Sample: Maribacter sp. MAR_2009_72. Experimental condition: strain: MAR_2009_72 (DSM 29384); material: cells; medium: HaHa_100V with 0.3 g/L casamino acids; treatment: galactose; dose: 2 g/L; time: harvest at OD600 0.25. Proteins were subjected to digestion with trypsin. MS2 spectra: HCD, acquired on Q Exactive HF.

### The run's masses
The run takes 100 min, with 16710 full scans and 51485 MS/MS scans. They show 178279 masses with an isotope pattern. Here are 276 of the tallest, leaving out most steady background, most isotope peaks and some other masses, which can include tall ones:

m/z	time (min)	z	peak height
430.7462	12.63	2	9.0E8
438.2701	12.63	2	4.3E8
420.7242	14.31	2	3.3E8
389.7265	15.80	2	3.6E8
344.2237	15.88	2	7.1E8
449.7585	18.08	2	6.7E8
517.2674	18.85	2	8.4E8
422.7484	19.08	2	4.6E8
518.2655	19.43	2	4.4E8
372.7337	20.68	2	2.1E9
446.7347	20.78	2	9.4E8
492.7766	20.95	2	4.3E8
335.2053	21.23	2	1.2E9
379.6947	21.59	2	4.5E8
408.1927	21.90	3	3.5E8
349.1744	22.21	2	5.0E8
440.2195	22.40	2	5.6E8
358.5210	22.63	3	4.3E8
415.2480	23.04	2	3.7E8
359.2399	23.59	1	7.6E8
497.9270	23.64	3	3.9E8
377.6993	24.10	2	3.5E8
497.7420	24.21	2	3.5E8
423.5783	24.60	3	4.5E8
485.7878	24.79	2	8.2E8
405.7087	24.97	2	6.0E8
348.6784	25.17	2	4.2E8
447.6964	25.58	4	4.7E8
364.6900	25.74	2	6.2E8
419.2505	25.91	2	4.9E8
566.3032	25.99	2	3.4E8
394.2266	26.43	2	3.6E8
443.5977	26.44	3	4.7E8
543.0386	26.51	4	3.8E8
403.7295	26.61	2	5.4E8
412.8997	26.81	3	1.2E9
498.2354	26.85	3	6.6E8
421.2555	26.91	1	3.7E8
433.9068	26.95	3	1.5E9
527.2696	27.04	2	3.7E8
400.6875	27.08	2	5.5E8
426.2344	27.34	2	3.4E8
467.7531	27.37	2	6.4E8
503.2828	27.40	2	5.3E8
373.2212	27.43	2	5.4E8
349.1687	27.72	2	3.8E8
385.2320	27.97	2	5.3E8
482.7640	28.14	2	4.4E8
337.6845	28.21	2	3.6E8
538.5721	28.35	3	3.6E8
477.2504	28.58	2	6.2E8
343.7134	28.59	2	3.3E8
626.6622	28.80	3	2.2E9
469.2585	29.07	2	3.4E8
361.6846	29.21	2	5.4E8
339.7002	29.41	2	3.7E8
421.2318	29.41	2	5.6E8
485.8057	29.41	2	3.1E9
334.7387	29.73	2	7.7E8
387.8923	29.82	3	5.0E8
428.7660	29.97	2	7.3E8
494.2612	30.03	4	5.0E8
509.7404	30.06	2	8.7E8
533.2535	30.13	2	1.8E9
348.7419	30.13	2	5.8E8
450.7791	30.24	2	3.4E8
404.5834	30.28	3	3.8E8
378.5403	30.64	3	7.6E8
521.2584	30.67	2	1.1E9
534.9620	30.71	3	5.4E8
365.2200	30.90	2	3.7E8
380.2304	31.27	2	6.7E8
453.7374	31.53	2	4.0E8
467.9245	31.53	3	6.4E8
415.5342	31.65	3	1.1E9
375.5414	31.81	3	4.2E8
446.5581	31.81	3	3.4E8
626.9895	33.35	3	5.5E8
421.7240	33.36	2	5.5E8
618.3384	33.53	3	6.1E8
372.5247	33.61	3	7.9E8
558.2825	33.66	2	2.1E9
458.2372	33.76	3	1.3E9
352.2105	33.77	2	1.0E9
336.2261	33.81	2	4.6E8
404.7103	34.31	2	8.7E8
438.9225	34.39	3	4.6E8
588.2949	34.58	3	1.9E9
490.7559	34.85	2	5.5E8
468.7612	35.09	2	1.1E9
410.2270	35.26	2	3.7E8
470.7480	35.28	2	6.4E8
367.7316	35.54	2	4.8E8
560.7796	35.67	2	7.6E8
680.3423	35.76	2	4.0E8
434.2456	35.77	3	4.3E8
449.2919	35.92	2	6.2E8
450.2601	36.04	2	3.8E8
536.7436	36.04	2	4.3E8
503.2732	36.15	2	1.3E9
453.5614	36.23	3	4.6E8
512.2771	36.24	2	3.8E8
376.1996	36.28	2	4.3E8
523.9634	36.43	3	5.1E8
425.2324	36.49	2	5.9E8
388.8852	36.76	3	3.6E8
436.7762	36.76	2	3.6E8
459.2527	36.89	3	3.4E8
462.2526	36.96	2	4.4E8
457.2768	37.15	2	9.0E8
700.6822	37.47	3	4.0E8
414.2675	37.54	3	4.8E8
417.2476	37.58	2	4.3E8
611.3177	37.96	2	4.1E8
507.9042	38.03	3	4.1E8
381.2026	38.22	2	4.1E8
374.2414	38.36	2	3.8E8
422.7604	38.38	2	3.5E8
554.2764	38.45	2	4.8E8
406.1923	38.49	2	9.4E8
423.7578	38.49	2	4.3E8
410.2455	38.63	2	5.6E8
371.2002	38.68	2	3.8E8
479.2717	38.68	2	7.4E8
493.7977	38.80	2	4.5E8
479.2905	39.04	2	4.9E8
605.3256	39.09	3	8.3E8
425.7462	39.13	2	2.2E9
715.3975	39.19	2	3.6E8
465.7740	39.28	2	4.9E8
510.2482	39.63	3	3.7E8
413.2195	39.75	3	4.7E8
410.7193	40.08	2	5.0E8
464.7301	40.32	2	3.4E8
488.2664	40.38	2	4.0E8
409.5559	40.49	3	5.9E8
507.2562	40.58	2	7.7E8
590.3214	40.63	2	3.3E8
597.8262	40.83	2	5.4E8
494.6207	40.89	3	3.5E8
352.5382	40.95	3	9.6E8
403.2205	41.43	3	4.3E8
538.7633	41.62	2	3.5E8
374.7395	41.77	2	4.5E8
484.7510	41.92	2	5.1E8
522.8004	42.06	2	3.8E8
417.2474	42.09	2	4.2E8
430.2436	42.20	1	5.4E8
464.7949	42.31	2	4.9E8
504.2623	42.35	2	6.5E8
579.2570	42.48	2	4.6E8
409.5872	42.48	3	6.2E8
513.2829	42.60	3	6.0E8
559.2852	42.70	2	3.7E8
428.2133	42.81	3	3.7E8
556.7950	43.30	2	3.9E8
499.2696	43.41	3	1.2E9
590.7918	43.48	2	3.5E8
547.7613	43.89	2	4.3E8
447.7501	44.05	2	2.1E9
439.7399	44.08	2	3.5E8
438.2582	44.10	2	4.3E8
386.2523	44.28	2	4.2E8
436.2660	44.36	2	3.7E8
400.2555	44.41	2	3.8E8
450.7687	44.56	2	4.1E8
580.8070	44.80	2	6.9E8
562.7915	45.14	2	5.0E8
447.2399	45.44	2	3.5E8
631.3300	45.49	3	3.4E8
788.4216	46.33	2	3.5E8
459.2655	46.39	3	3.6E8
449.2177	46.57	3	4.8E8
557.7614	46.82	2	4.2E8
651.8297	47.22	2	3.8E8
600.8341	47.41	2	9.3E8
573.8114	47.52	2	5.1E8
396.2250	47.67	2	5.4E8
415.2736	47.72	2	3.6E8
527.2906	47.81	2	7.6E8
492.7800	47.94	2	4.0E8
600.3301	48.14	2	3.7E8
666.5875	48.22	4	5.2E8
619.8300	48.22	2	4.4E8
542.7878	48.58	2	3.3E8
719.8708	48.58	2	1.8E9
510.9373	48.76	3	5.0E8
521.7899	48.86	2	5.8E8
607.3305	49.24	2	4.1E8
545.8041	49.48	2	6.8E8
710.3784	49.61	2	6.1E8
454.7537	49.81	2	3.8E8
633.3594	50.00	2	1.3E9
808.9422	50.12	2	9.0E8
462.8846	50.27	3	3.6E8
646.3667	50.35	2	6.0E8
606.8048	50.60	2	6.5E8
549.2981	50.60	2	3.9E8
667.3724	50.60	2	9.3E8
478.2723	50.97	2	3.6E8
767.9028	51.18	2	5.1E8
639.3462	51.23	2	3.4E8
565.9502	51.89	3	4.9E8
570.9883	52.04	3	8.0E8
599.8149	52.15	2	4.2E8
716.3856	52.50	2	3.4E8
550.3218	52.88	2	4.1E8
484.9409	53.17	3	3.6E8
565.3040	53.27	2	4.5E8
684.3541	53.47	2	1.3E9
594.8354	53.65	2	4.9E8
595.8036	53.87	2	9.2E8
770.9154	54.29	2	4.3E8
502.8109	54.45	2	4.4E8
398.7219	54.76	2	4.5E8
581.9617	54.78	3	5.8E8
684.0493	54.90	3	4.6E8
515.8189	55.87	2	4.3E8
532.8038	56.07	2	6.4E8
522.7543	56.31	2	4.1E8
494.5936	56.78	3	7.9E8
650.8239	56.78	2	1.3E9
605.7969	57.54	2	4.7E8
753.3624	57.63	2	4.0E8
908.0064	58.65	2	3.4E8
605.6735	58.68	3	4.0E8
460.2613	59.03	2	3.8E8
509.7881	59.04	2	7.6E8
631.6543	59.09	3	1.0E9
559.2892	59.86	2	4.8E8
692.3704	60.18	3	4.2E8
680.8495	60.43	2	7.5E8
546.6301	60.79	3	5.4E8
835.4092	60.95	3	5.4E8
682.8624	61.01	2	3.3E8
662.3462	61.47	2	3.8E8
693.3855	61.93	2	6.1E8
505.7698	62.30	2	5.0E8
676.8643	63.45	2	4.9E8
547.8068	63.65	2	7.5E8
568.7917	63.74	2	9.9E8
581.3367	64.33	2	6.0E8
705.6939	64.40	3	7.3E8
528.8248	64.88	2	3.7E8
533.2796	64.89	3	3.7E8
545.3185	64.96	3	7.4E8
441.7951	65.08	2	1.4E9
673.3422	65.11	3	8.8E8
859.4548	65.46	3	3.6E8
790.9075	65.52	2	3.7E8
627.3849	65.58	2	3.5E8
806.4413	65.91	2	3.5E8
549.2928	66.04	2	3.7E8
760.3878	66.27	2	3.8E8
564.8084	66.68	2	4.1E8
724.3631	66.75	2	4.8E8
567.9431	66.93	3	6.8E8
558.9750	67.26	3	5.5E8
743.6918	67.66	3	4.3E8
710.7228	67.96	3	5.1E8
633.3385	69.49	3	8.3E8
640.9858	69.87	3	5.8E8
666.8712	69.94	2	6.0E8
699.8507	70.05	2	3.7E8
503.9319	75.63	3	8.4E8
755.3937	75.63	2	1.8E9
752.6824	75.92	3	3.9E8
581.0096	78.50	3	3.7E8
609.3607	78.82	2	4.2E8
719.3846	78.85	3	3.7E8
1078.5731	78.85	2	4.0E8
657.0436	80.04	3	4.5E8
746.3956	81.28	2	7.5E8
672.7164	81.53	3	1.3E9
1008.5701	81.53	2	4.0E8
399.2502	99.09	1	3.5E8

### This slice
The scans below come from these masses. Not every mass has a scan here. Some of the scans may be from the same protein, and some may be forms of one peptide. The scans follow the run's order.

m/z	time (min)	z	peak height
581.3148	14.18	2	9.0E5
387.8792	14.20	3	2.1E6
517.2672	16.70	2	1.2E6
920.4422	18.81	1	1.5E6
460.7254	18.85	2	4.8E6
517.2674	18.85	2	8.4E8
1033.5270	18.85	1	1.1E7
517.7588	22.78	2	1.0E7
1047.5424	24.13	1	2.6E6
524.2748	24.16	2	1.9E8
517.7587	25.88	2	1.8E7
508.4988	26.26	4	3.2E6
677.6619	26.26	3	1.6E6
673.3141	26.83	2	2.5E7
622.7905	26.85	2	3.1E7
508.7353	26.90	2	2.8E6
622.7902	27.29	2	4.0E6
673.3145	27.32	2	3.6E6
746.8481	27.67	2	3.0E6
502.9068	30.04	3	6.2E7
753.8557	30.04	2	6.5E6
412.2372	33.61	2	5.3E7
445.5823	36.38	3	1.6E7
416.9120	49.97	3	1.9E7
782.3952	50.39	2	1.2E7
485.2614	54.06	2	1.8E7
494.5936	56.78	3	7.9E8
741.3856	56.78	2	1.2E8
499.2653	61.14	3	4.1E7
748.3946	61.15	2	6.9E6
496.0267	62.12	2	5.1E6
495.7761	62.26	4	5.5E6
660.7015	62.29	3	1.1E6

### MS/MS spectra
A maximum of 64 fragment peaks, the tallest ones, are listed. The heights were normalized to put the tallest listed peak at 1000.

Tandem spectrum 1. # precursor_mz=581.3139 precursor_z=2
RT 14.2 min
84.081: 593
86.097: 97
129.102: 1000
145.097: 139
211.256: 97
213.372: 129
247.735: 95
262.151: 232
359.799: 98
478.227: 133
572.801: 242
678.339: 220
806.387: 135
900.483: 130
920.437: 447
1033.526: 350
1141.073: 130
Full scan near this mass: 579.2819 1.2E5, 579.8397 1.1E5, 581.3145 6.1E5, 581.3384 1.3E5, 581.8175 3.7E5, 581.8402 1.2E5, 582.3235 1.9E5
Leading candidate: KLNQSLSESR
Certainty: very strong
Fragment assignments: y2 262.151 | y4 478.227 | y6 678.339 | y7 806.387 | y8 920.437 | y9 1033.526 | b8 900.483 | p-NH3++ 572.801 | Imm-K-NH3 84.081 | Imm-L/I 86.097

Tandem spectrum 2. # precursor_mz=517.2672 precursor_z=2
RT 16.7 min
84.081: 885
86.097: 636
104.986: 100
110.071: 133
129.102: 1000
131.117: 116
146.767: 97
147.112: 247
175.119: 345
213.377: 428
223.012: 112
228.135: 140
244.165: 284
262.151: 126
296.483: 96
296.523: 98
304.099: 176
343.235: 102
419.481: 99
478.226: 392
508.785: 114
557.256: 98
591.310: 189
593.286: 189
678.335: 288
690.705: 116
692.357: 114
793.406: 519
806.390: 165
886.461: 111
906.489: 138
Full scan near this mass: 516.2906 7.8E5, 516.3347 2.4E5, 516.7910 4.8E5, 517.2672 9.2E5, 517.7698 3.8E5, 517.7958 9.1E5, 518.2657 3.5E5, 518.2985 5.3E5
Relative to scan 1, the neutral mass is about 128.09 Da lighter. Recurring here: scan 1's y2, y4 and y6.
Leading candidate: LNQSLSESR
Certainty: very strong
Fragment assignments: y1 175.119 | y2 262.151 | y4 478.226 | y5 591.310 | y6 678.335 | b2 228.135 | Imm-L/I 86.097

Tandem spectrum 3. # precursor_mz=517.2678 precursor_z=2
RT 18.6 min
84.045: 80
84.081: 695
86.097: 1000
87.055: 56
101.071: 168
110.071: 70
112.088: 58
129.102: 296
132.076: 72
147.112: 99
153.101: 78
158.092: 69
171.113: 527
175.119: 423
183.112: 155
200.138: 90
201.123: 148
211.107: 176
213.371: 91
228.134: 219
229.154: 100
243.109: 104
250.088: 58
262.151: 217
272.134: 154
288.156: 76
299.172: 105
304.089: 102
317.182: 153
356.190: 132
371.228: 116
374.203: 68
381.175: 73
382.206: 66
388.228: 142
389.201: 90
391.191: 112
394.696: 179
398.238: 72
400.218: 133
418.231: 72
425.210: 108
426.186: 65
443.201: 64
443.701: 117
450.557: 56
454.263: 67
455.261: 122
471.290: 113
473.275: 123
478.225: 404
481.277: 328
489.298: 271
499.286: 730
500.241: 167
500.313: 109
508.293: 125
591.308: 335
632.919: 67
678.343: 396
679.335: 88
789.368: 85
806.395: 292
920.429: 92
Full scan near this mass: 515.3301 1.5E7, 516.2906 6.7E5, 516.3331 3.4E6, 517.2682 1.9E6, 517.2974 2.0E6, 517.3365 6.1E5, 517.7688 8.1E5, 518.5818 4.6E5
The same precursor as scan 2, but 2 min later. Shared peaks include that scan's b2, y1, y2, y4, y5 and y6.
Leading candidate: LNQSLSESR
Certainty: very strong
Fragment assignments: y1 175.119 | y2 262.151 | y3 391.191 | y4 478.225 | y5 591.308 | y6 678.343 | y7 806.395 | y8 920.429 | b2 228.134 | b3 356.190 | y1-NH3 158.092 | y7-NH3 789.368 | y7-H2O++ 394.696 | b2-NH3 211.107 | b4-H2O 425.210 | a2 200.138 | internal SLS 288.156 | Imm-E-H2O 84.045 | Imm-L/I 86.097 | Imm-N 87.055 | Imm-Q 101.071 | Imm-R-NH3 112.088

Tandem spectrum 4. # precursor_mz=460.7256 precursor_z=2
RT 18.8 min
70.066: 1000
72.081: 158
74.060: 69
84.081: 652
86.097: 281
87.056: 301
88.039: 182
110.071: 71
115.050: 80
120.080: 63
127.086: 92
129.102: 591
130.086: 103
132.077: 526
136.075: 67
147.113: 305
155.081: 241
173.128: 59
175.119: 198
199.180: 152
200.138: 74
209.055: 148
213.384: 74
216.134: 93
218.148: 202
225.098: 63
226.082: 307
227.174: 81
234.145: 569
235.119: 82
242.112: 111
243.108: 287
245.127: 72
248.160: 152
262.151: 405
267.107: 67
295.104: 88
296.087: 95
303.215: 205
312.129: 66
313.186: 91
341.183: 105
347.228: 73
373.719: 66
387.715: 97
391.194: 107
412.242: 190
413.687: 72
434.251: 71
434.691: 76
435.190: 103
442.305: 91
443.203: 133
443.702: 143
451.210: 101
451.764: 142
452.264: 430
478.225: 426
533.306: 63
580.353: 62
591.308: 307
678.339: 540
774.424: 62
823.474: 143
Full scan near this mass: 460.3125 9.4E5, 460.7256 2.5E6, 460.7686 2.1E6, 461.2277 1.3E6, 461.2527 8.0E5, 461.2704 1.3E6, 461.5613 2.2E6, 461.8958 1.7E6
Relative to scan 2, the neutral mass is about 113.08 Da lighter. Shared peaks include scan 2's y1, y2, y4, y5 and y6.
Leading candidate: NQSLSESR
Certainty: very strong
Fragment assignments: y1 175.119 | y2 262.151 | y3 391.194 | y4 478.225 | y5 591.308 | y6 678.339 | b2 243.108 | y2-NH3 245.127 | b2-H2O 225.098 | b2-NH3 226.082 | b3-H2O 312.129 | a1 87.056 | Imm-L/I 86.097

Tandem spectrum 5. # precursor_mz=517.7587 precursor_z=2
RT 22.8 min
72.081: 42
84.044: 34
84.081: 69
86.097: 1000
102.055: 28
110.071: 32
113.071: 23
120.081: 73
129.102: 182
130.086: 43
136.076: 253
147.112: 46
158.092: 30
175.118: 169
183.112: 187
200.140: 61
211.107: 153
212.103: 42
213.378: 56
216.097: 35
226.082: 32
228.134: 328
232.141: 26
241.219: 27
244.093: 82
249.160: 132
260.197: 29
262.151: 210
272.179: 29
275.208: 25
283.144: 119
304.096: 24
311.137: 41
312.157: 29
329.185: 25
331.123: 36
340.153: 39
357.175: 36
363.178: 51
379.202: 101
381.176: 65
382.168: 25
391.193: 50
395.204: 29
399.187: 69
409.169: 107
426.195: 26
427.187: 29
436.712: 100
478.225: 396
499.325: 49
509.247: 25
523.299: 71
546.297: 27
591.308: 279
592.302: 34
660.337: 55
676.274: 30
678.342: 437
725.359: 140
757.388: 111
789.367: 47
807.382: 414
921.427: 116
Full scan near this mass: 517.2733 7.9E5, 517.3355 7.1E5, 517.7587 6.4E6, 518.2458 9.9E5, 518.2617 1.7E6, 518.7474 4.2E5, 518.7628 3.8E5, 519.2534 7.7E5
Compared with scan 3, this peptide measures about 0.98 Da heavier. The peaks in common include scan 3's b2, y1, y2, y3, y4, y5 and y6. Shifted by that mass: that scan's b3 to 357.175, y7 to 807.382, y8 to 921.427.
Leading candidate: LNQ[+0.9840]SLSESR
Certainty: very strong
Fragment assignments: y1 175.118 | y2 262.151 | y3 391.193 | y4 478.225 | y5 591.308 | y6 678.342 | y7 807.382 | y8 921.427 | b2 228.134 | b3 357.175 | y1-NH3 158.092 | y7-H2O 789.367 | b2-NH3 211.107 | b3-NH3 340.153 | b4-H2O 426.195 | a2 200.140 | a3 329.185 | p-NH3++ 509.247 | internal NQ[+0.9840]-CO 216.097 | internal NQ[+0.9840] 244.093 | internal NQ[+0.9840]S 331.123 | Imm-E-H2O 84.044 | Imm-L/I 86.097 | Imm-E 102.055

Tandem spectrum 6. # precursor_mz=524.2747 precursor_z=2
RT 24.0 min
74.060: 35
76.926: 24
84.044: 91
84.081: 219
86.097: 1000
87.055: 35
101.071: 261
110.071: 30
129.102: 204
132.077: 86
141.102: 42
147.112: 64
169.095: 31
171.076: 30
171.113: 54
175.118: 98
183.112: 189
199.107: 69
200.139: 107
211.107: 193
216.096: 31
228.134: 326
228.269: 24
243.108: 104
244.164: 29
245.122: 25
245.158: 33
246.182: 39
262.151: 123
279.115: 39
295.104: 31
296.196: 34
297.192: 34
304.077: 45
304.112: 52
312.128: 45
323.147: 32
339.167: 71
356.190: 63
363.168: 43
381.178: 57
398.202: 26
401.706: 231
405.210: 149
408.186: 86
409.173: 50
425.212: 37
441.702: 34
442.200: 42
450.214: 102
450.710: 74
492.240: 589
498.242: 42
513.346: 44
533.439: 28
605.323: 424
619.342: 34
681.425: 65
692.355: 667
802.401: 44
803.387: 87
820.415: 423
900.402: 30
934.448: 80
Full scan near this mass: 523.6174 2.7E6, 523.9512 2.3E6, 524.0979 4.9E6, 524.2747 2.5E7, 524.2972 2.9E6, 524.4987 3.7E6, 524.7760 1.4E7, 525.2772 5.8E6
Against scan 3, the neutral mass is about 14.01 Da heavier. The peaks in common include that scan's b2, b3, y1 and y2. Shifted by that mass: scan 3's y3 to 405.210, y4 to 492.240, y5 to 605.323, y6 to 692.355, y7 to 820.415.
Leading candidate: LNQSLSE[+14.0157]SR
Certainty: strong
Fragment assignments: y1 175.118 | y2 262.151 | y3 405.210 | y4 492.240 | y5 605.323 | y6 692.355 | y7 820.415 | y8 934.448 | b2 228.134 | b3 356.190 | y2-NH3 245.122 | y7-H2O 802.401 | y7-NH3 803.387 | y7-H2O++ 401.706 | b2-NH3 211.107 | b3-NH3 339.167 | b4-H2O 425.212 | a2 200.139 | internal QS 216.096 | internal NQ 243.108 | Imm-Q-NH3 84.044 | Imm-L/I 86.097 | Imm-N 87.055 | Imm-Q 101.071

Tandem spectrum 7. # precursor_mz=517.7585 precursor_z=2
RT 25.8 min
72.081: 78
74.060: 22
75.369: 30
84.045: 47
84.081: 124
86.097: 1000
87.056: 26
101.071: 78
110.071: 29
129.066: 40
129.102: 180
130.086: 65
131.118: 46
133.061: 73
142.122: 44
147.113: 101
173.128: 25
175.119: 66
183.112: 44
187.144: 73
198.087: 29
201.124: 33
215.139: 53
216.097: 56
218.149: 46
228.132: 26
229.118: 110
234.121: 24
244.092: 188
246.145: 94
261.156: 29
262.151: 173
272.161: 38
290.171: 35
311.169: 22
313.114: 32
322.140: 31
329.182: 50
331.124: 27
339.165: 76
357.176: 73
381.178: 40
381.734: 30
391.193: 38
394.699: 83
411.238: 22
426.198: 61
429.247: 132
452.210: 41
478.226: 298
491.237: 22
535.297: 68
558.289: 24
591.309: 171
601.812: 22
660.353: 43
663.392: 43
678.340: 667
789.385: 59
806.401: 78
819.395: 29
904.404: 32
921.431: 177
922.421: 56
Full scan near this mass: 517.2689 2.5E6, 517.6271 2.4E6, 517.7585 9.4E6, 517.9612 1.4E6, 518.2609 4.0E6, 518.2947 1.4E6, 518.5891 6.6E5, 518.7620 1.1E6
The same precursor as scan 5, but 3 min later. A modification may sit on another residue here, which would move the fragments between the two sites. Recurring here: that scan's b3, y1, y2, y3, y4, y5, y6 and y8.
Leading candidate: LN[+0.9840]QSLSESR
Certainty: very strong
Fragment assignments: y1 175.119 | y2 262.151 | y3 391.193 | y4 478.226 | y5 591.309 | y6 678.340 | y7 806.401 | y8 921.431 | b2 229.118 | b3 357.176 | y7-H2O++ 394.699 | y8-NH3 904.404 | y8-H2O++ 452.210 | b3-H2O 339.165 | b4-H2O 426.198 | a2 201.124 | a3 329.182 | internal QS-H2O 198.087 | internal QS 216.097 | internal N[+0.9840]Q 244.092 | internal N[+0.9840]QS-H2O 313.114 | internal N[+0.9840]QS 331.124 | Imm-E-H2O 84.045 | Imm-L/I 86.097 | Imm-Q 101.071

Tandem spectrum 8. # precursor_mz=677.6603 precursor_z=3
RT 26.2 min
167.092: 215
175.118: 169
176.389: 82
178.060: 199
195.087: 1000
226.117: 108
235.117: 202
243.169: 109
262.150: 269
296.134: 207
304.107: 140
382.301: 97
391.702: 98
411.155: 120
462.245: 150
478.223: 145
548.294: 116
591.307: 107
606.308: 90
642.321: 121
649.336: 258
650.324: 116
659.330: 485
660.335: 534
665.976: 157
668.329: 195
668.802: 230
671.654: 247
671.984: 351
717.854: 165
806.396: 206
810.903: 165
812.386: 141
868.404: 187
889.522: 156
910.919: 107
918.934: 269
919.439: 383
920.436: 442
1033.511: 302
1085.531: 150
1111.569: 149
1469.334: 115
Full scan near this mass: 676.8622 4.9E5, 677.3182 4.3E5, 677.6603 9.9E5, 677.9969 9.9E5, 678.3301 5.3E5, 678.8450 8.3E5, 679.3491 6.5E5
Against scan 1, the neutral mass is about 869.35 Da heavier. Recurring here: scan 1's y2, y4, y7, y8 and y9.
Leading candidate: GHTDSVGSEKLNQSLSESR
Certainty: very strong
Fragment assignments: y1 175.118 | y2 262.150 | y4 478.223 | y5 591.307 | y7 806.396 | y8 920.436 | y9 1033.511 | y13++ 717.854 | y15++ 810.903 | y17++ 918.934 | b2 195.087 | b3 296.134 | b4 411.155 | y6-H2O 660.335 | b13-NH3++ 668.802 | b16-NH3++ 812.386 | a2 167.092 | p-H2O+++ 671.654 | p-NH3+++ 671.984 | y17++ isotope 919.439

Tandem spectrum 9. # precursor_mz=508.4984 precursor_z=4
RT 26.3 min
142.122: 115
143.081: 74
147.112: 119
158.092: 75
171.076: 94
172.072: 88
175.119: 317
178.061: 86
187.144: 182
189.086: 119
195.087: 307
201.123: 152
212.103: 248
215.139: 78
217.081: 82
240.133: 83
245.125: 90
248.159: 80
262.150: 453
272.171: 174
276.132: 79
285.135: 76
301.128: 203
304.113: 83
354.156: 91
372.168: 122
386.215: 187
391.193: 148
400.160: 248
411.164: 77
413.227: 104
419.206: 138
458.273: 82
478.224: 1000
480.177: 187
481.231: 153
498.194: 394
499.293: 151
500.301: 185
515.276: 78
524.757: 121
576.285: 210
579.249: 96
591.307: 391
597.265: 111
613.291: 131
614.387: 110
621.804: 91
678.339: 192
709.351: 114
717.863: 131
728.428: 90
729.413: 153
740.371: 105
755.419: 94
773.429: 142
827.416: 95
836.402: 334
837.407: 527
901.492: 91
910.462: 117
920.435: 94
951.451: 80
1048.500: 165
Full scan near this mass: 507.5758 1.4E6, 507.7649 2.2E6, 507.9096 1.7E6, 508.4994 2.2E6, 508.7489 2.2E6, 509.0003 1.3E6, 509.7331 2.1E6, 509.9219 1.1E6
Same neutral mass as scan 8, in a different charge state and at about the same time. The peaks in common include scan 8's b2, b4, y1, y2, y4, y5, y8 and y13++.
Leading candidate: GHTDSVGSEKLNQSLSESR
Certainty: very strong
Fragment assignments: y1 175.119 | y2 262.150 | y3 391.193 | y4 478.224 | y5 591.307 | y6 678.339 | y8 920.435 | y13++ 717.863 | b2 195.087 | b4 411.164 | b5 498.194 | b6 597.265 | b12++ 613.291 | y1-NH3 158.092 | y2-NH3 245.125 | y13-NH3++ 709.351 | b5-H2O 480.177 | b6-H2O 579.249 | internal TD-CO 189.086 | internal SL 201.123 | internal TD 217.081 | internal TDS 304.113

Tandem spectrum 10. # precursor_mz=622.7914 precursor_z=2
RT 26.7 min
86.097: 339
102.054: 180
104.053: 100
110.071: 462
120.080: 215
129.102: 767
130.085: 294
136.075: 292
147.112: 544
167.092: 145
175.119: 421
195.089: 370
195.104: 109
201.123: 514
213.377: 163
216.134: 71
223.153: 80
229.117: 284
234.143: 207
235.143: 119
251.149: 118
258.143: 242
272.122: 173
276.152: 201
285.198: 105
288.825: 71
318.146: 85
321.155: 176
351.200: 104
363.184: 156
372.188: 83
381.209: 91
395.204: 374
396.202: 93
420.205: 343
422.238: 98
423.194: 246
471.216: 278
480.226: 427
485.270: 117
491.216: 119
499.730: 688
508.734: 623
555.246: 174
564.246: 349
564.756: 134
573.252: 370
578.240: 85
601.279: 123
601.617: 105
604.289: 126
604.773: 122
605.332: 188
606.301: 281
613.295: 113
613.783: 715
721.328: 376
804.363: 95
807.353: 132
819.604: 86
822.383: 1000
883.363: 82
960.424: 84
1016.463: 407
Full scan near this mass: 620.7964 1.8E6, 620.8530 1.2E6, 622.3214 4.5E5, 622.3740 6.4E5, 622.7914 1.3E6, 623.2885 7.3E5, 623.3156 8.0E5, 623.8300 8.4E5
Leading candidate: VEGHTDSVGSEK
Certainty: very strong
Fragment assignments: y1 147.112 | y2 276.152 | y3 363.184 | y4 420.205 | y6 606.301 | y7 721.328 | y8 822.383 | y9++ 480.226 | y10 1016.463 | y10++ 508.734 | y11++ 573.252 | b2 229.117 | b4 423.194 | y1-H2O 129.102 | y1-NH3 130.085 | y8-H2O 804.363 | y9-H2O++ 471.216 | y10-H2O++ 499.730 | y11-H2O++ 564.246 | b8-H2O 807.353 | a2 201.123 | a3 258.143 | p-H2O++ 613.783 | Imm-E 102.054 | Imm-H 110.071

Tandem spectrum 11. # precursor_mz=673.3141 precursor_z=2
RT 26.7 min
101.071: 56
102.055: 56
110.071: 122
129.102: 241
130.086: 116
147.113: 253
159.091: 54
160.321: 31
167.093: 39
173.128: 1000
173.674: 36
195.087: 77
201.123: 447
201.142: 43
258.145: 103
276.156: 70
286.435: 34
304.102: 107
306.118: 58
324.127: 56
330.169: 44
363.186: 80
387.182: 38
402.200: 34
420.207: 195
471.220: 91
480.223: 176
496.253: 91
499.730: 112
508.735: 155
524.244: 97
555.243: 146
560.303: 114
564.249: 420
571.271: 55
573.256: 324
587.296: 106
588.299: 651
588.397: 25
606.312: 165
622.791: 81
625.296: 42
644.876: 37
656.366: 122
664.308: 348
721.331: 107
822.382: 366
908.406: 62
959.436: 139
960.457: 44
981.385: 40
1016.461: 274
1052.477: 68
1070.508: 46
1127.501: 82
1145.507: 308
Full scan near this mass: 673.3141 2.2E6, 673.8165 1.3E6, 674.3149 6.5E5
Relative to scan 10, the neutral mass is about 101.05 Da heavier. The two peak together, so the shorter may have broken off the longer in the ion source. Recurring here: that scan's y4, y6, y7, y8, y9++, y10, y10++ and y11++. Moved by the same mass: scan 10's b2 to 330.169 (b3 here), b4 to 524.244 (b5 here).
Leading candidate: TVEGHTDSVGSEK
Certainty: very strong
Fragment assignments: y1 147.113 | y2 276.156 | y3 363.186 | y4 420.207 | y6 606.312 | y7 721.331 | y8 822.382 | y9 959.436 | y9++ 480.223 | y10 1016.461 | y10++ 508.735 | y11 1145.507 | y11++ 573.256 | y12++ 622.791 | b2 201.123 | b3 330.169 | b4 387.182 | b5 524.244 | b6 625.296 | y1-H2O 129.102 | y1-NH3 130.086 | y2-H2O 258.145 | y4-H2O 402.200 | y6-H2O 588.299 | y9-H2O++ 471.220 | y10-H2O++ 499.730 | y11-H2O 1127.501 | y11-H2O++ 564.249 | b9-H2O 908.406 | a2 173.128 | a5 496.253 | p-H2O++ 664.308 | internal GH-CO 167.093 | internal GH 195.087 | internal EGH-H2O 306.118 | internal EGH 324.127 | Imm-E 102.055 | Imm-H 110.071

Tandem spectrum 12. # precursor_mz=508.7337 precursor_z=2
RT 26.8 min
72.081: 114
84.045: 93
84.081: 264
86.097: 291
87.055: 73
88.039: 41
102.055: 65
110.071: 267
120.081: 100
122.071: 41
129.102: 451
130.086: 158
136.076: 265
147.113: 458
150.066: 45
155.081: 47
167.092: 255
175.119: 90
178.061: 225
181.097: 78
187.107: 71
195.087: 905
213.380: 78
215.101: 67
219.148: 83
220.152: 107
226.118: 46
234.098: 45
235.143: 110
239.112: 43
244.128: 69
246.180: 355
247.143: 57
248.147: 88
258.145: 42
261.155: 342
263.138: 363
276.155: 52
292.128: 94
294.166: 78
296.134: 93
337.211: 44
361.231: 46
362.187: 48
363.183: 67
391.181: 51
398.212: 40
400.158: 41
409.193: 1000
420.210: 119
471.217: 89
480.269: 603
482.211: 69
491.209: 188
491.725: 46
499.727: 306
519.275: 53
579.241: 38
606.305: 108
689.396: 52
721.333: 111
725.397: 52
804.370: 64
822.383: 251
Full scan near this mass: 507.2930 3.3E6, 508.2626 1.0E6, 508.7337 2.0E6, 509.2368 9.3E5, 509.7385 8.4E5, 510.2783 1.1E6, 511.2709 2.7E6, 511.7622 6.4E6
Against scan 10, the neutral mass is about 228.12 Da lighter. Recurring here: scan 10's y1, y2, y3, y4, y6, y7 and y8.
Leading candidate: GHTDSVGSEK
Certainty: very strong
Fragment assignments: y1 147.113 | y2 276.155 | y3 363.183 | y4 420.210 | y5 519.275 | y6 606.305 | y7 721.333 | y8 822.383 | b2 195.087 | b3 296.134 | y1-H2O 129.102 | y1-NH3 130.086 | y2-H2O 258.145 | y8-H2O 804.370 | y9-H2O++ 471.217 | a2 167.092 | p-H2O++ 499.727 | internal SVG-H2O 226.118 | internal SVG 244.128 | Imm-V 72.081 | Imm-E-H2O 84.045 | Imm-K-NH3 84.081 | Imm-D 88.039 | Imm-E 102.055 | Imm-H 110.071

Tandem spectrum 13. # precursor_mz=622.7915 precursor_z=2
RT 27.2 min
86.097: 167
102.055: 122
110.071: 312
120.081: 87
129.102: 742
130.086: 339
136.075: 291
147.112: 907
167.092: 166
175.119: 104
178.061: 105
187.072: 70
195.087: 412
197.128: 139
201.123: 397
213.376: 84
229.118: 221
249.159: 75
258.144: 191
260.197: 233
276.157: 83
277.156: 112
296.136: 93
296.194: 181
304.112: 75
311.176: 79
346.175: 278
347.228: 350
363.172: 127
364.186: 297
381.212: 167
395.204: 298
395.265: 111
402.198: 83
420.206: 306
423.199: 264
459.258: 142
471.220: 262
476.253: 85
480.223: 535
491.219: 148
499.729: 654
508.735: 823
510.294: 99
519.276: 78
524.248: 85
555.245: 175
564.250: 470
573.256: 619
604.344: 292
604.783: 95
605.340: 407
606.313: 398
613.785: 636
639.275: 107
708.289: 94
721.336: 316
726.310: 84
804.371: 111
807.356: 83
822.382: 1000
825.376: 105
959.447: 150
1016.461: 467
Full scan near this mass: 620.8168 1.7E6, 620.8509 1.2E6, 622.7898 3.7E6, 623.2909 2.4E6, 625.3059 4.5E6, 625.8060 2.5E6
The same precursor as scan 10. Recurring here: scan 10's y4, y6, y7, y8, y9++, y10, y10++ and y11++.
Leading candidate: VEGHTDSVGSEK
Certainty: very strong
Fragment assignments: y1 147.112 | y2 276.157 | y4 420.206 | y5 519.276 | y6 606.313 | y7 721.336 | y8 822.382 | y9 959.447 | y9++ 480.223 | y10 1016.461 | y10++ 508.735 | y11++ 573.256 | b2 229.118 | b4 423.199 | b5 524.248 | b6 639.275 | b7 726.310 | b8 825.376 | y1-H2O 129.102 | y1-NH3 130.086 | y4-H2O 402.198 | y8-H2O 804.371 | y9-H2O++ 471.220 | y10-H2O++ 499.729 | y11-H2O++ 564.250 | b7-H2O 708.289 | b8-H2O 807.356 | a2 201.123 | a3 258.144 | a4 395.204 | p-H2O++ 613.785 | internal GH-CO 167.092 | internal EG 187.072 | internal GH 195.087 | internal GHT 296.136 | internal TDS 304.112 | Imm-E 102.055 | Imm-H 110.071

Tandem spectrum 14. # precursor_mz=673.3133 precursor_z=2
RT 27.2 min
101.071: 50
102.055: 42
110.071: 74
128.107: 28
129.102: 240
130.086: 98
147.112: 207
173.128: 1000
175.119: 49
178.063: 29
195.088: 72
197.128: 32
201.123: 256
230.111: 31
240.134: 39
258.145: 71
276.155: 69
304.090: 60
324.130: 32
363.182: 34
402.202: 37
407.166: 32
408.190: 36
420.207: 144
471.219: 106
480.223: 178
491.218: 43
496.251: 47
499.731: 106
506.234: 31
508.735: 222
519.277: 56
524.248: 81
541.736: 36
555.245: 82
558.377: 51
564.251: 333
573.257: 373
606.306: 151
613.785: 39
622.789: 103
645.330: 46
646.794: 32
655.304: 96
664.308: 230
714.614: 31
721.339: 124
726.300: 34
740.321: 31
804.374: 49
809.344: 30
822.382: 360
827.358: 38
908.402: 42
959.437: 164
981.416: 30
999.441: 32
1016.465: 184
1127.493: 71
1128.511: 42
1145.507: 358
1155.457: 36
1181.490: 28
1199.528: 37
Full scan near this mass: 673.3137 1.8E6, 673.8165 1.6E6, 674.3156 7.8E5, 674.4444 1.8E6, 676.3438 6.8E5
The same precursor as scan 11. Shared peaks include scan 11's y8, y9, y9++, y10, y10++, y11, y11++ and y12++.
Leading candidate: TVEGHTDSVGSEK
Certainty: very strong
Fragment assignments: y1 147.112 | y2 276.155 | y3 363.182 | y4 420.207 | y5 519.277 | y6 606.306 | y7 721.339 | y8 822.382 | y9 959.437 | y9++ 480.223 | y10 1016.465 | y10++ 508.735 | y11 1145.507 | y11++ 573.257 | y12++ 622.789 | b2 201.123 | b5 524.248 | b7 740.321 | b8 827.358 | b12 1199.528 | y1-H2O 129.102 | y1-NH3 130.086 | y2-H2O 258.145 | y4-H2O 402.202 | y8-H2O 804.374 | y9-H2O++ 471.219 | y10-NH3 999.441 | y10-H2O++ 499.731 | y11-H2O 1127.493 | y11-H2O++ 564.251 | y12-H2O++ 613.785 | b5-H2O 506.234 | b8-H2O 809.344 | b9-H2O 908.402 | b12-H2O 1181.490 | a2 173.128 | a5 496.251 | p-H2O++ 664.308 | internal GH 195.088 | internal EGH 324.130 | Imm-E 102.055 | Imm-H 110.071

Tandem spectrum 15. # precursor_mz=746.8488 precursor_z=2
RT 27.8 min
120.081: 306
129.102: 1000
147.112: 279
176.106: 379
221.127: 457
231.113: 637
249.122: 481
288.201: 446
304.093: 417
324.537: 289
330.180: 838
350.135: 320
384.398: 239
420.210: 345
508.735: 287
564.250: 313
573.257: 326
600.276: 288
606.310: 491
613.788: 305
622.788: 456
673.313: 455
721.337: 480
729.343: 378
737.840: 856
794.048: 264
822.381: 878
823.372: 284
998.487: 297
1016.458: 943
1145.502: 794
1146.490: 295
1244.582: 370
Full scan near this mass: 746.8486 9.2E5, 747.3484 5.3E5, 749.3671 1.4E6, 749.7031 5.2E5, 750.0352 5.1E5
Against scan 11, this peptide measures about 147.07 Da heavier. The peaks in common include scan 11's y6, y7, y8, y10, y10++, y11, y11++ and y12++.
Leading candidate: FTVEGHTDSVGSEK
Certainty: very strong
Fragment assignments: y1 147.112 | y4 420.210 | y6 606.310 | y7 721.337 | y8 822.381 | y10 1016.458 | y10++ 508.735 | y11 1145.502 | y11++ 573.257 | y12 1244.582 | y12++ 622.788 | y13++ 673.313 | b2 249.122 | y1-H2O 129.102 | y11-H2O++ 564.250 | y12-H2O++ 613.788 | b2-H2O 231.113 | b3-H2O 330.180 | b12-H2O++ 600.276 | a2 221.127 | p-H2O++ 737.840 | Imm-F 120.081

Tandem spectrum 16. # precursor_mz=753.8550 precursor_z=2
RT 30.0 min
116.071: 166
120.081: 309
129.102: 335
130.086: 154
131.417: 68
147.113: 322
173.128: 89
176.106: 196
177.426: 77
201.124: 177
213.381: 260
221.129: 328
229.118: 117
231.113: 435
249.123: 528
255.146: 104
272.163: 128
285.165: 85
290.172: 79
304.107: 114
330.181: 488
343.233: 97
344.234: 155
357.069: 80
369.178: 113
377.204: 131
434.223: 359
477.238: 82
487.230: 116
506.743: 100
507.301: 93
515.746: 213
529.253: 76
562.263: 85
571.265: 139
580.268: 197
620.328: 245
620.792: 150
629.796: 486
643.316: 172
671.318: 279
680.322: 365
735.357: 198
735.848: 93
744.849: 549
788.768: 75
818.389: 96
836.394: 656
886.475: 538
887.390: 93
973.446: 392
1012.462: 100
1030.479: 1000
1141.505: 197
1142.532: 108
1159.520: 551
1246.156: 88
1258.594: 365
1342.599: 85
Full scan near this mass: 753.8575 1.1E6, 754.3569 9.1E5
Against scan 15, this peptide measures about 14.01 Da heavier. Shared peaks include that scan's b2 and y1. Shifted by that mass: scan 15's y4 to 434.223, y6 to 620.328, y7 to 735.357, y8 to 836.394, y10 to 1030.479.
Leading candidate: FTVEGHTDSVGSE[+14.0157]K
Certainty: strong
Fragment assignments: y1 147.113 | y2 290.172 | y3 377.204 | y4 434.223 | y6 620.328 | y7 735.357 | y8 836.394 | y9 973.446 | y9++ 487.230 | y10 1030.479 | y10++ 515.746 | y11 1159.520 | y11++ 580.268 | y12 1258.594 | y12++ 629.796 | y13++ 680.322 | b2 249.123 | b4 477.238 | b6 671.318 | b8 887.390 | y1-H2O 129.102 | y1-NH3 130.086 | y2-H2O 272.163 | y8-H2O 818.389 | y10-H2O 1012.462 | y10-H2O++ 506.743 | y11-H2O 1141.505 | y11-H2O++ 571.265 | y12-H2O++ 620.792 | b2-H2O 231.113 | b3-H2O 330.181 | b13-H2O 1342.599 | a2 221.129 | a6 643.316 | p-H2O++ 744.849 | internal TV-CO 173.128 | internal TV 201.124 | internal VE 229.118 | Imm-F 120.081

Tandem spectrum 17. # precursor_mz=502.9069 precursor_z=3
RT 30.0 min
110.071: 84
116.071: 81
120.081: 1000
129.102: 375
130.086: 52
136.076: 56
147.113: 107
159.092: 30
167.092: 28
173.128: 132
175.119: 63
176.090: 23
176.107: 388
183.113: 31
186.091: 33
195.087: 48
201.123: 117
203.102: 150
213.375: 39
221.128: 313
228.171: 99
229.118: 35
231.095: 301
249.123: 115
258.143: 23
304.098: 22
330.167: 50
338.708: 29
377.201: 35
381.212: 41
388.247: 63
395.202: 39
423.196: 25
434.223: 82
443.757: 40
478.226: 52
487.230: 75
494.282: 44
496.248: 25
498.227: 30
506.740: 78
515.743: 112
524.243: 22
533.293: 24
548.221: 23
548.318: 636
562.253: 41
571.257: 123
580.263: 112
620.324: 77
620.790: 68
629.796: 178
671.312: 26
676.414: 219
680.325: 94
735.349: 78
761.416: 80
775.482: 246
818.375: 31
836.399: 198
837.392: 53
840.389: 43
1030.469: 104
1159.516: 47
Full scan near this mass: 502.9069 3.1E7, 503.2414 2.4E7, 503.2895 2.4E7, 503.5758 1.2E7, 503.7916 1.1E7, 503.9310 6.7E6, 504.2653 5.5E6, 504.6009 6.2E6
Same neutral mass as scan 16, in a different charge state and at about the same time. The peaks in common include scan 16's y8, y9++, y10, y10++, y11, y11++, y12++ and y13++.
Leading candidate: FTVEGHTDSVGSE[+14.0157]K
Certainty: moderate
Fragment assignments: y1 147.113 | y3 377.201 | y4 434.223 | y5 533.293 | y6 620.324 | y7 735.349 | y8 836.399 | y9++ 487.230 | y10 1030.469 | y10++ 515.743 | y11 1159.516 | y11++ 580.263 | y12++ 629.796 | y13++ 680.325 | b2 249.123 | b6 671.312 | y1-H2O 129.102 | y1-NH3 130.086 | y5-H2O++ 258.143 | y8-H2O 818.375 | y9-H2O++ 478.226 | y10-H2O++ 506.740 | y11-H2O++ 571.257 | y12-H2O++ 620.790 | a2 221.128 | internal GH-CO 167.092 | internal TV-CO 173.128 | internal TV-H2O 183.113 | internal GH 195.087 | internal TV 201.123 | internal SE[+14.0157]-CO 203.102 | internal VE 229.118 | internal SE[+14.0157] 231.095 | internal TVE 330.167 | internal VEGH 423.196 | Imm-H 110.071 | Imm-F 120.081

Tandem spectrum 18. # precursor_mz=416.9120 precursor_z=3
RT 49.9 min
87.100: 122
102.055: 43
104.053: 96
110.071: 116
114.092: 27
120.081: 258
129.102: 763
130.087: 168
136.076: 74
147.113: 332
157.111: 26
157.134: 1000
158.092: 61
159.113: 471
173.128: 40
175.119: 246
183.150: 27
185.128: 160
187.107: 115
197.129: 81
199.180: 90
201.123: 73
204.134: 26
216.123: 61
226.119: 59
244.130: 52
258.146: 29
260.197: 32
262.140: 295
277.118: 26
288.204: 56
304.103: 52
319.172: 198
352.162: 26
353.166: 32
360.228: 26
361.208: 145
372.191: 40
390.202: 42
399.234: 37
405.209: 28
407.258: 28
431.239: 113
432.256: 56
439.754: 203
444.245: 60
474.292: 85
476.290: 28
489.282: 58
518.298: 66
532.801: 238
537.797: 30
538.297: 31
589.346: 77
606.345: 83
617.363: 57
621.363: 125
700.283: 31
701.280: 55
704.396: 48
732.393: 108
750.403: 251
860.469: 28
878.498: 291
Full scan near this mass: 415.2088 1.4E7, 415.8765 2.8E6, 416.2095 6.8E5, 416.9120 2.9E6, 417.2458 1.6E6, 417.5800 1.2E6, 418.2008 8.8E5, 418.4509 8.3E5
Leading candidate: ALSVKEFLVDK
Certainty: very strong
Fragment assignments: y1 147.113 | y2 262.140 | y3 361.208 | y4 474.292 | y5 621.363 | y6 750.403 | y7 878.498 | y7++ 439.754 | y8++ 489.282 | y9++ 532.801 | y10++ 589.346 | b2 185.128 | y1-H2O 129.102 | y1-NH3 130.087 | y2-H2O 244.130 | y6-H2O 732.393 | y7-NH3++ 431.239 | a2 157.134 | internal SV-CO 159.113 | internal LS-CO 173.128 | internal SV 187.107 | internal LS 201.123 | internal KE 258.146 | internal EF 277.118 | internal FLV 360.228 | internal EFL-H2O 372.191 | internal EFL 390.202 | internal SVKE 444.245 | internal KEFL 518.298 | Imm-E 102.055 | Imm-F 120.081

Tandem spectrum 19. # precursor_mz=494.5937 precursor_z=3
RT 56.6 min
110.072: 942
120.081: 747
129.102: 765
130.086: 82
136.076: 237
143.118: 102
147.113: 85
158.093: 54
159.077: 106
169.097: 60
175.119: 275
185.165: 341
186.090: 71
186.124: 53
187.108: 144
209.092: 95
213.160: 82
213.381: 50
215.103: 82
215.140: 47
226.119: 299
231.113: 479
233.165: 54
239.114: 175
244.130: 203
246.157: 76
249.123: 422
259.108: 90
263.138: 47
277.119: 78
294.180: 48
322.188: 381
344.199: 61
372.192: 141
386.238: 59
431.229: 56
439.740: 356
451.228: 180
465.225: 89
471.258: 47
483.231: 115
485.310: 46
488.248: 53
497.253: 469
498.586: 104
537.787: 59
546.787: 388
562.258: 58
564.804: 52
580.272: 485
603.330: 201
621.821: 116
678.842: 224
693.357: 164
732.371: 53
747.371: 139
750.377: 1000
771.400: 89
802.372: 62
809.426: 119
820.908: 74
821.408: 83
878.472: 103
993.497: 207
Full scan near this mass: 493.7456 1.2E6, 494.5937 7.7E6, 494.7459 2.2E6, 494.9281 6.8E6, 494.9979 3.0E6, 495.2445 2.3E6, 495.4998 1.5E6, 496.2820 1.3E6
Leading candidate: EFLVDKGIEEFR
Certainty: very strong
Fragment assignments: y1 175.119 | y2 322.188 | y3 451.228 | y3++ 226.119 | y4 580.272 | y5 693.357 | y6 750.377 | y7 878.472 | y7++ 439.740 | y8 993.497 | y8++ 497.253 | y9++ 546.787 | y10++ 603.330 | b2 277.119 | y1-NH3 158.093 | y4-H2O 562.258 | y6-H2O 732.371 | y7-NH3++ 431.229 | y8-H2O++ 488.248 | y9-H2O++ 537.787 | b2-H2O 259.108 | b3-H2O 372.192 | b4-H2O 471.258 | b7-H2O 771.400 | a2 249.123 | internal LV-CO 185.165 | internal KG 186.124 | internal VD-CO 187.108 | internal LV 213.160 | internal VD 215.103 | internal DK 244.130 | Imm-F 120.081

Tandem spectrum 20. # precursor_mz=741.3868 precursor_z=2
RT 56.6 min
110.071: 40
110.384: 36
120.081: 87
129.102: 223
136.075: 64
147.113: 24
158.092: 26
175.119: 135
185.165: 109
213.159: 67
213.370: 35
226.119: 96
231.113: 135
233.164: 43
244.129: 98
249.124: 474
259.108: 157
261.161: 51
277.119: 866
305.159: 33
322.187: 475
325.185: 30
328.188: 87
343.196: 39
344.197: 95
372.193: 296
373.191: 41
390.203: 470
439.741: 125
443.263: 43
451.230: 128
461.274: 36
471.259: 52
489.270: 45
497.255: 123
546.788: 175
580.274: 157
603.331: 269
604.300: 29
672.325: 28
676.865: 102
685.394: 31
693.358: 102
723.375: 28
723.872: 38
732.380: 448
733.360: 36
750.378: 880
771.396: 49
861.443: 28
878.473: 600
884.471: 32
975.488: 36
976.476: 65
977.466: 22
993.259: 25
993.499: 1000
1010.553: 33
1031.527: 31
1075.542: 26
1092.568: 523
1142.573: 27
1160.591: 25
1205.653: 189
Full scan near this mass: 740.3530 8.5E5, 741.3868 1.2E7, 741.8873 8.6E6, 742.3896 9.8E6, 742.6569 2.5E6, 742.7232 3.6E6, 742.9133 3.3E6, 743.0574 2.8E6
Same neutral mass as scan 19, in a different charge state and at about the same time. Shared peaks include that scan's y5, y6, y7, y7++, y8, y8++, y9++ and y10++.
Leading candidate: EFLVDKGIEEFR
Certainty: very strong
Fragment assignments: y1 175.119 | y2 322.187 | y3 451.230 | y4 580.274 | y5 693.358 | y6 750.378 | y7 878.473 | y7++ 439.741 | y8 993.499 | y8++ 497.255 | y9 1092.568 | y9++ 546.788 | y10 1205.653 | y10++ 603.331 | y11++ 676.865 | b2 277.119 | b3 390.203 | b4 489.270 | b5 604.300 | b10 1160.591 | y1-NH3 158.092 | y2-NH3 305.159 | y7-NH3 861.443 | y8-H2O 975.488 | y8-NH3 976.476 | y9-NH3 1075.542 | b2-H2O 259.108 | b3-H2O 372.193 | b4-H2O 471.259 | b10-H2O 1142.573 | a2 249.124 | a4 461.274 | internal LV-CO 185.165 | internal LV 213.159 | internal FL-CO 233.164 | internal DK 244.129 | internal FL 261.161 | internal LVD 328.188 | internal VDK 343.196 | Imm-F 120.081

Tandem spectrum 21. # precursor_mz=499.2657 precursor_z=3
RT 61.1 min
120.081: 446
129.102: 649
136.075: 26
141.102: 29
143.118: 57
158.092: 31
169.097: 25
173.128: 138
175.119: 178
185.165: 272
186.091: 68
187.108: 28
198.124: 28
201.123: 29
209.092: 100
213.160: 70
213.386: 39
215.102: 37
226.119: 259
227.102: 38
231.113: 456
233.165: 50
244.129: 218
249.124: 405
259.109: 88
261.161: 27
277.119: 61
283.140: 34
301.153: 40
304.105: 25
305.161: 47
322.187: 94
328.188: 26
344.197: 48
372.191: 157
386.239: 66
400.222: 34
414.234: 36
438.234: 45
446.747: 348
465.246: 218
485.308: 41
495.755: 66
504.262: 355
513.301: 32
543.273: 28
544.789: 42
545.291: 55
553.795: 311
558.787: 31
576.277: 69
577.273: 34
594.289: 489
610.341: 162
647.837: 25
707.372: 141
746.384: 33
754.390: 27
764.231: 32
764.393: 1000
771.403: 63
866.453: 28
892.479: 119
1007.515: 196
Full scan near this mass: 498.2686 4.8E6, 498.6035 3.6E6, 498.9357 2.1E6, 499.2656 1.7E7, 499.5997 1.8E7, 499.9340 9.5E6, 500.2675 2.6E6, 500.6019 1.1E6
Against scan 19, the neutral mass is about 14.02 Da heavier. The peaks in common include scan 19's b2, y1 and y2. Moved by the same mass, divided by the ion's charge: that scan's y3 to 465.246, y4 to 594.289, y5 to 707.372, y6 to 764.393, y7++ to 446.747.
Leading candidate: EFLVDKGIEE[+14.0157]FR
Certainty: strong
Fragment assignments: y1 175.119 | y2 322.187 | y3 465.246 | y4 594.289 | y5 707.372 | y6 764.393 | y7++ 446.747 | y8 1007.515 | y8++ 504.262 | y9++ 553.795 | y10++ 610.341 | b2 277.119 | y1-NH3 158.092 | y2-NH3 305.161 | y4-H2O 576.277 | y6-H2O 746.384 | y7-NH3++ 438.234 | y9-H2O++ 544.789 | b2-H2O 259.109 | b3-H2O 372.191 | b7-H2O 771.403 | a2 249.124 | internal LV-CO 185.165 | internal VD-CO 187.108 | internal LV 213.160 | internal VD 215.102 | internal FL-CO 233.165 | internal DK 244.129 | internal FL 261.161 | internal DKG 301.153 | internal LVD 328.188 | internal VDKG 400.222 | internal DKGI 414.234 | Imm-F 120.081 | y9-H2O++ isotope 545.291

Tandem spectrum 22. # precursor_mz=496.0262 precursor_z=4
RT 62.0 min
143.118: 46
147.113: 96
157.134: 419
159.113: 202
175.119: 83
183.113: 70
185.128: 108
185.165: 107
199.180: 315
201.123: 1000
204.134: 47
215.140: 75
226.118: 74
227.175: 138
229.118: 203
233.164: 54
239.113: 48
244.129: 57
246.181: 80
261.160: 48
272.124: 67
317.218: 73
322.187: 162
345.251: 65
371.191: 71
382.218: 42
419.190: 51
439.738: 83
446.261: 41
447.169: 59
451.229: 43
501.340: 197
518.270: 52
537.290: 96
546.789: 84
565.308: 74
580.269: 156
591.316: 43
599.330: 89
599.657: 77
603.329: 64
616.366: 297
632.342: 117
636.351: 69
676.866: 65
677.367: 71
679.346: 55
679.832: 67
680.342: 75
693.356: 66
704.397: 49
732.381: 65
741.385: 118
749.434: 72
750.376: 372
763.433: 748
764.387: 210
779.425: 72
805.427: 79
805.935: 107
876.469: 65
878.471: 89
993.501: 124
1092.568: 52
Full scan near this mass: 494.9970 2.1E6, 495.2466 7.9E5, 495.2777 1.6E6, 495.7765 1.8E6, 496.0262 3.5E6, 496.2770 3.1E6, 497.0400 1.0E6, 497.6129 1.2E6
Leading candidate: ALSVKEFLVDKGIEEFR isolated at M+1
Certainty: very strong
Fragment assignments: y1 175.119 | y2 322.187 | y3 451.229 | y3++ 226.118 | y4 580.269 | y5 693.356 | y6 750.376 | y7 878.471 | y7++ 439.738 | y8 993.501 | y9 1092.568 | y9++ 546.789 | y10++ 603.329 | y11++ 676.866 | y12++ 741.385 | y13++ 805.427 | y13+++ 537.290 | b2 185.128 | a2 157.134 | y11++ isotope 677.367 | y13++ isotope 805.935

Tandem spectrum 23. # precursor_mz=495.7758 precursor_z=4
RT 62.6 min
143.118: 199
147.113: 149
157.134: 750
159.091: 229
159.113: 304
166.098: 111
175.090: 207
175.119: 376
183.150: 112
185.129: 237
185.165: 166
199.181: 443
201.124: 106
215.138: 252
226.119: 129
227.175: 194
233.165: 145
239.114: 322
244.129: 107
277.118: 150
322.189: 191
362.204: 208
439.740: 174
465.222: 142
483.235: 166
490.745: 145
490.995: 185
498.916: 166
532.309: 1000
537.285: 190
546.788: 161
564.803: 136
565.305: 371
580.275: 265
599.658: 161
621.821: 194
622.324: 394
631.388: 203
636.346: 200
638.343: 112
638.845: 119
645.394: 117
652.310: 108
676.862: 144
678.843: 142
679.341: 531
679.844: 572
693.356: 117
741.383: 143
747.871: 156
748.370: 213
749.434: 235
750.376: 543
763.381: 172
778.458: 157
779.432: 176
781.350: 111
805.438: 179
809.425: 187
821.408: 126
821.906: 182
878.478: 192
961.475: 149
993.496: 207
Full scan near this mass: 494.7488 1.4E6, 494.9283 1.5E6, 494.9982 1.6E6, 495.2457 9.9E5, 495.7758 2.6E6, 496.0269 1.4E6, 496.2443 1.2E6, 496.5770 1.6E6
Against scan 19, the neutral mass is about 498.31 Da heavier. Recurring here: scan 19's y3++, y4, y5, y6, y7, y7++, y8 and y9++.
Leading candidate: ALSVKEFLVDKGIEEFR
Certainty: very strong
Fragment assignments: y1 175.119 | y2 322.189 | y3++ 226.119 | y4 580.275 | y5 693.356 | y6 750.376 | y7 878.478 | y7++ 439.740 | y8 993.496 | y9++ 546.788 | y11++ 676.862 | y12++ 741.383 | y13++ 805.438 | y13+++ 537.285 | b2 185.129 | a2 157.134

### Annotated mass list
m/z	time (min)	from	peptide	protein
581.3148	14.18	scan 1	KLNQSLSESR	Outer membrane protein OmpA (A0ABY0UYE1)
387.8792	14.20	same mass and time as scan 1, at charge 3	KLNQSLSESR	Outer membrane protein OmpA (A0ABY0UYE1)
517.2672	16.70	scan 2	LNQSLSESR	Outer membrane protein OmpA (A0ABY0UYE1)
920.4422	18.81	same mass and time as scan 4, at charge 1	NQSLSESR	Outer membrane protein OmpA (A0ABY0UYE1)
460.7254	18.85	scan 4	NQSLSESR	Outer membrane protein OmpA (A0ABY0UYE1)
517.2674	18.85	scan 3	LNQSLSESR	Outer membrane protein OmpA (A0ABY0UYE1)
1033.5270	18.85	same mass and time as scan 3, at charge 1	LNQSLSESR	Outer membrane protein OmpA (A0ABY0UYE1)
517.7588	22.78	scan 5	LNQ[+0.9840]SLSESR	Outer membrane protein OmpA (A0ABY0UYE1)
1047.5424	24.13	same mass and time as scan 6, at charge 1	LNQSLSE[+14.0157]SR	Outer membrane protein OmpA (A0ABY0UYE1)
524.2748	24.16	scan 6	LNQSLSE[+14.0157]SR	Outer membrane protein OmpA (A0ABY0UYE1)
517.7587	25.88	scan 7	LN[+0.9840]QSLSESR	Outer membrane protein OmpA (A0ABY0UYE1)
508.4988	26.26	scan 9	GHTDSVGSEKLNQSLSESR	Outer membrane protein OmpA (A0ABY0UYE1)
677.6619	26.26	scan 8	GHTDSVGSEKLNQSLSESR	Outer membrane protein OmpA (A0ABY0UYE1)
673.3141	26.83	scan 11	TVEGHTDSVGSEK	Outer membrane protein OmpA (A0ABY0UYE1)
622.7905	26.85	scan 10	VEGHTDSVGSEK	Outer membrane protein OmpA (A0ABY0UYE1)
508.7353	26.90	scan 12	GHTDSVGSEK	Outer membrane protein OmpA (A0ABY0UYE1)
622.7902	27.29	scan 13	VEGHTDSVGSEK	Outer membrane protein OmpA (A0ABY0UYE1)
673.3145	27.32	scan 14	TVEGHTDSVGSEK	Outer membrane protein OmpA (A0ABY0UYE1)
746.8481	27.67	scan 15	FTVEGHTDSVGSEK	Outer membrane protein OmpA (A0ABY0UYE1)
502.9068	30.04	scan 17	FTVEGHTDSVGSE[+14.0157]K (uncertain)	Outer membrane protein OmpA (A0ABY0UYE1), if the peptide is right
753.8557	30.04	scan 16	FTVEGHTDSVGSE[+14.0157]K	Outer membrane protein OmpA (A0ABY0UYE1)
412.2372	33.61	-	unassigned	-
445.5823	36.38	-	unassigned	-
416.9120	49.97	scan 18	ALSVKEFLVDK	Outer membrane protein OmpA (A0ABY0UYE1)
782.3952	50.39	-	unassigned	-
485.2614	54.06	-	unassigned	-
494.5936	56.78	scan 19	EFLVDKGIEEFR	Outer membrane protein OmpA (A0ABY0UYE1)
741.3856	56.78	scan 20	EFLVDKGIEEFR	Outer membrane protein OmpA (A0ABY0UYE1)
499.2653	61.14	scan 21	EFLVDKGIEE[+14.0157]FR	Outer membrane protein OmpA (A0ABY0UYE1)
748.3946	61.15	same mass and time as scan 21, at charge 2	EFLVDKGIEE[+14.0157]FR	Outer membrane protein OmpA (A0ABY0UYE1)
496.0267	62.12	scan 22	ALSVKEFLVDKGIEEFR isolated at M+1	Outer membrane protein OmpA (A0ABY0UYE1)
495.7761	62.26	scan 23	ALSVKEFLVDKGIEEFR	Outer membrane protein OmpA (A0ABY0UYE1)
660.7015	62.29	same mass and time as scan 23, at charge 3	ALSVKEFLVDKGIEEFR	Outer membrane protein OmpA (A0ABY0UYE1)

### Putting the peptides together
- Scans 1, 2, 3, 4, 5, 6, 7, 8, 9, 10, 11, 12, 13, 14, 15, 16, 18, 19, 20, 21, 22 and 23: 11 peptides of Outer membrane protein OmpA (SAMN05192545_3571, A0ABY0UYE1, Maribacter dokdonensis). These scans cover residues 375-414 of its 447 residues. Scan 17 may belong here too.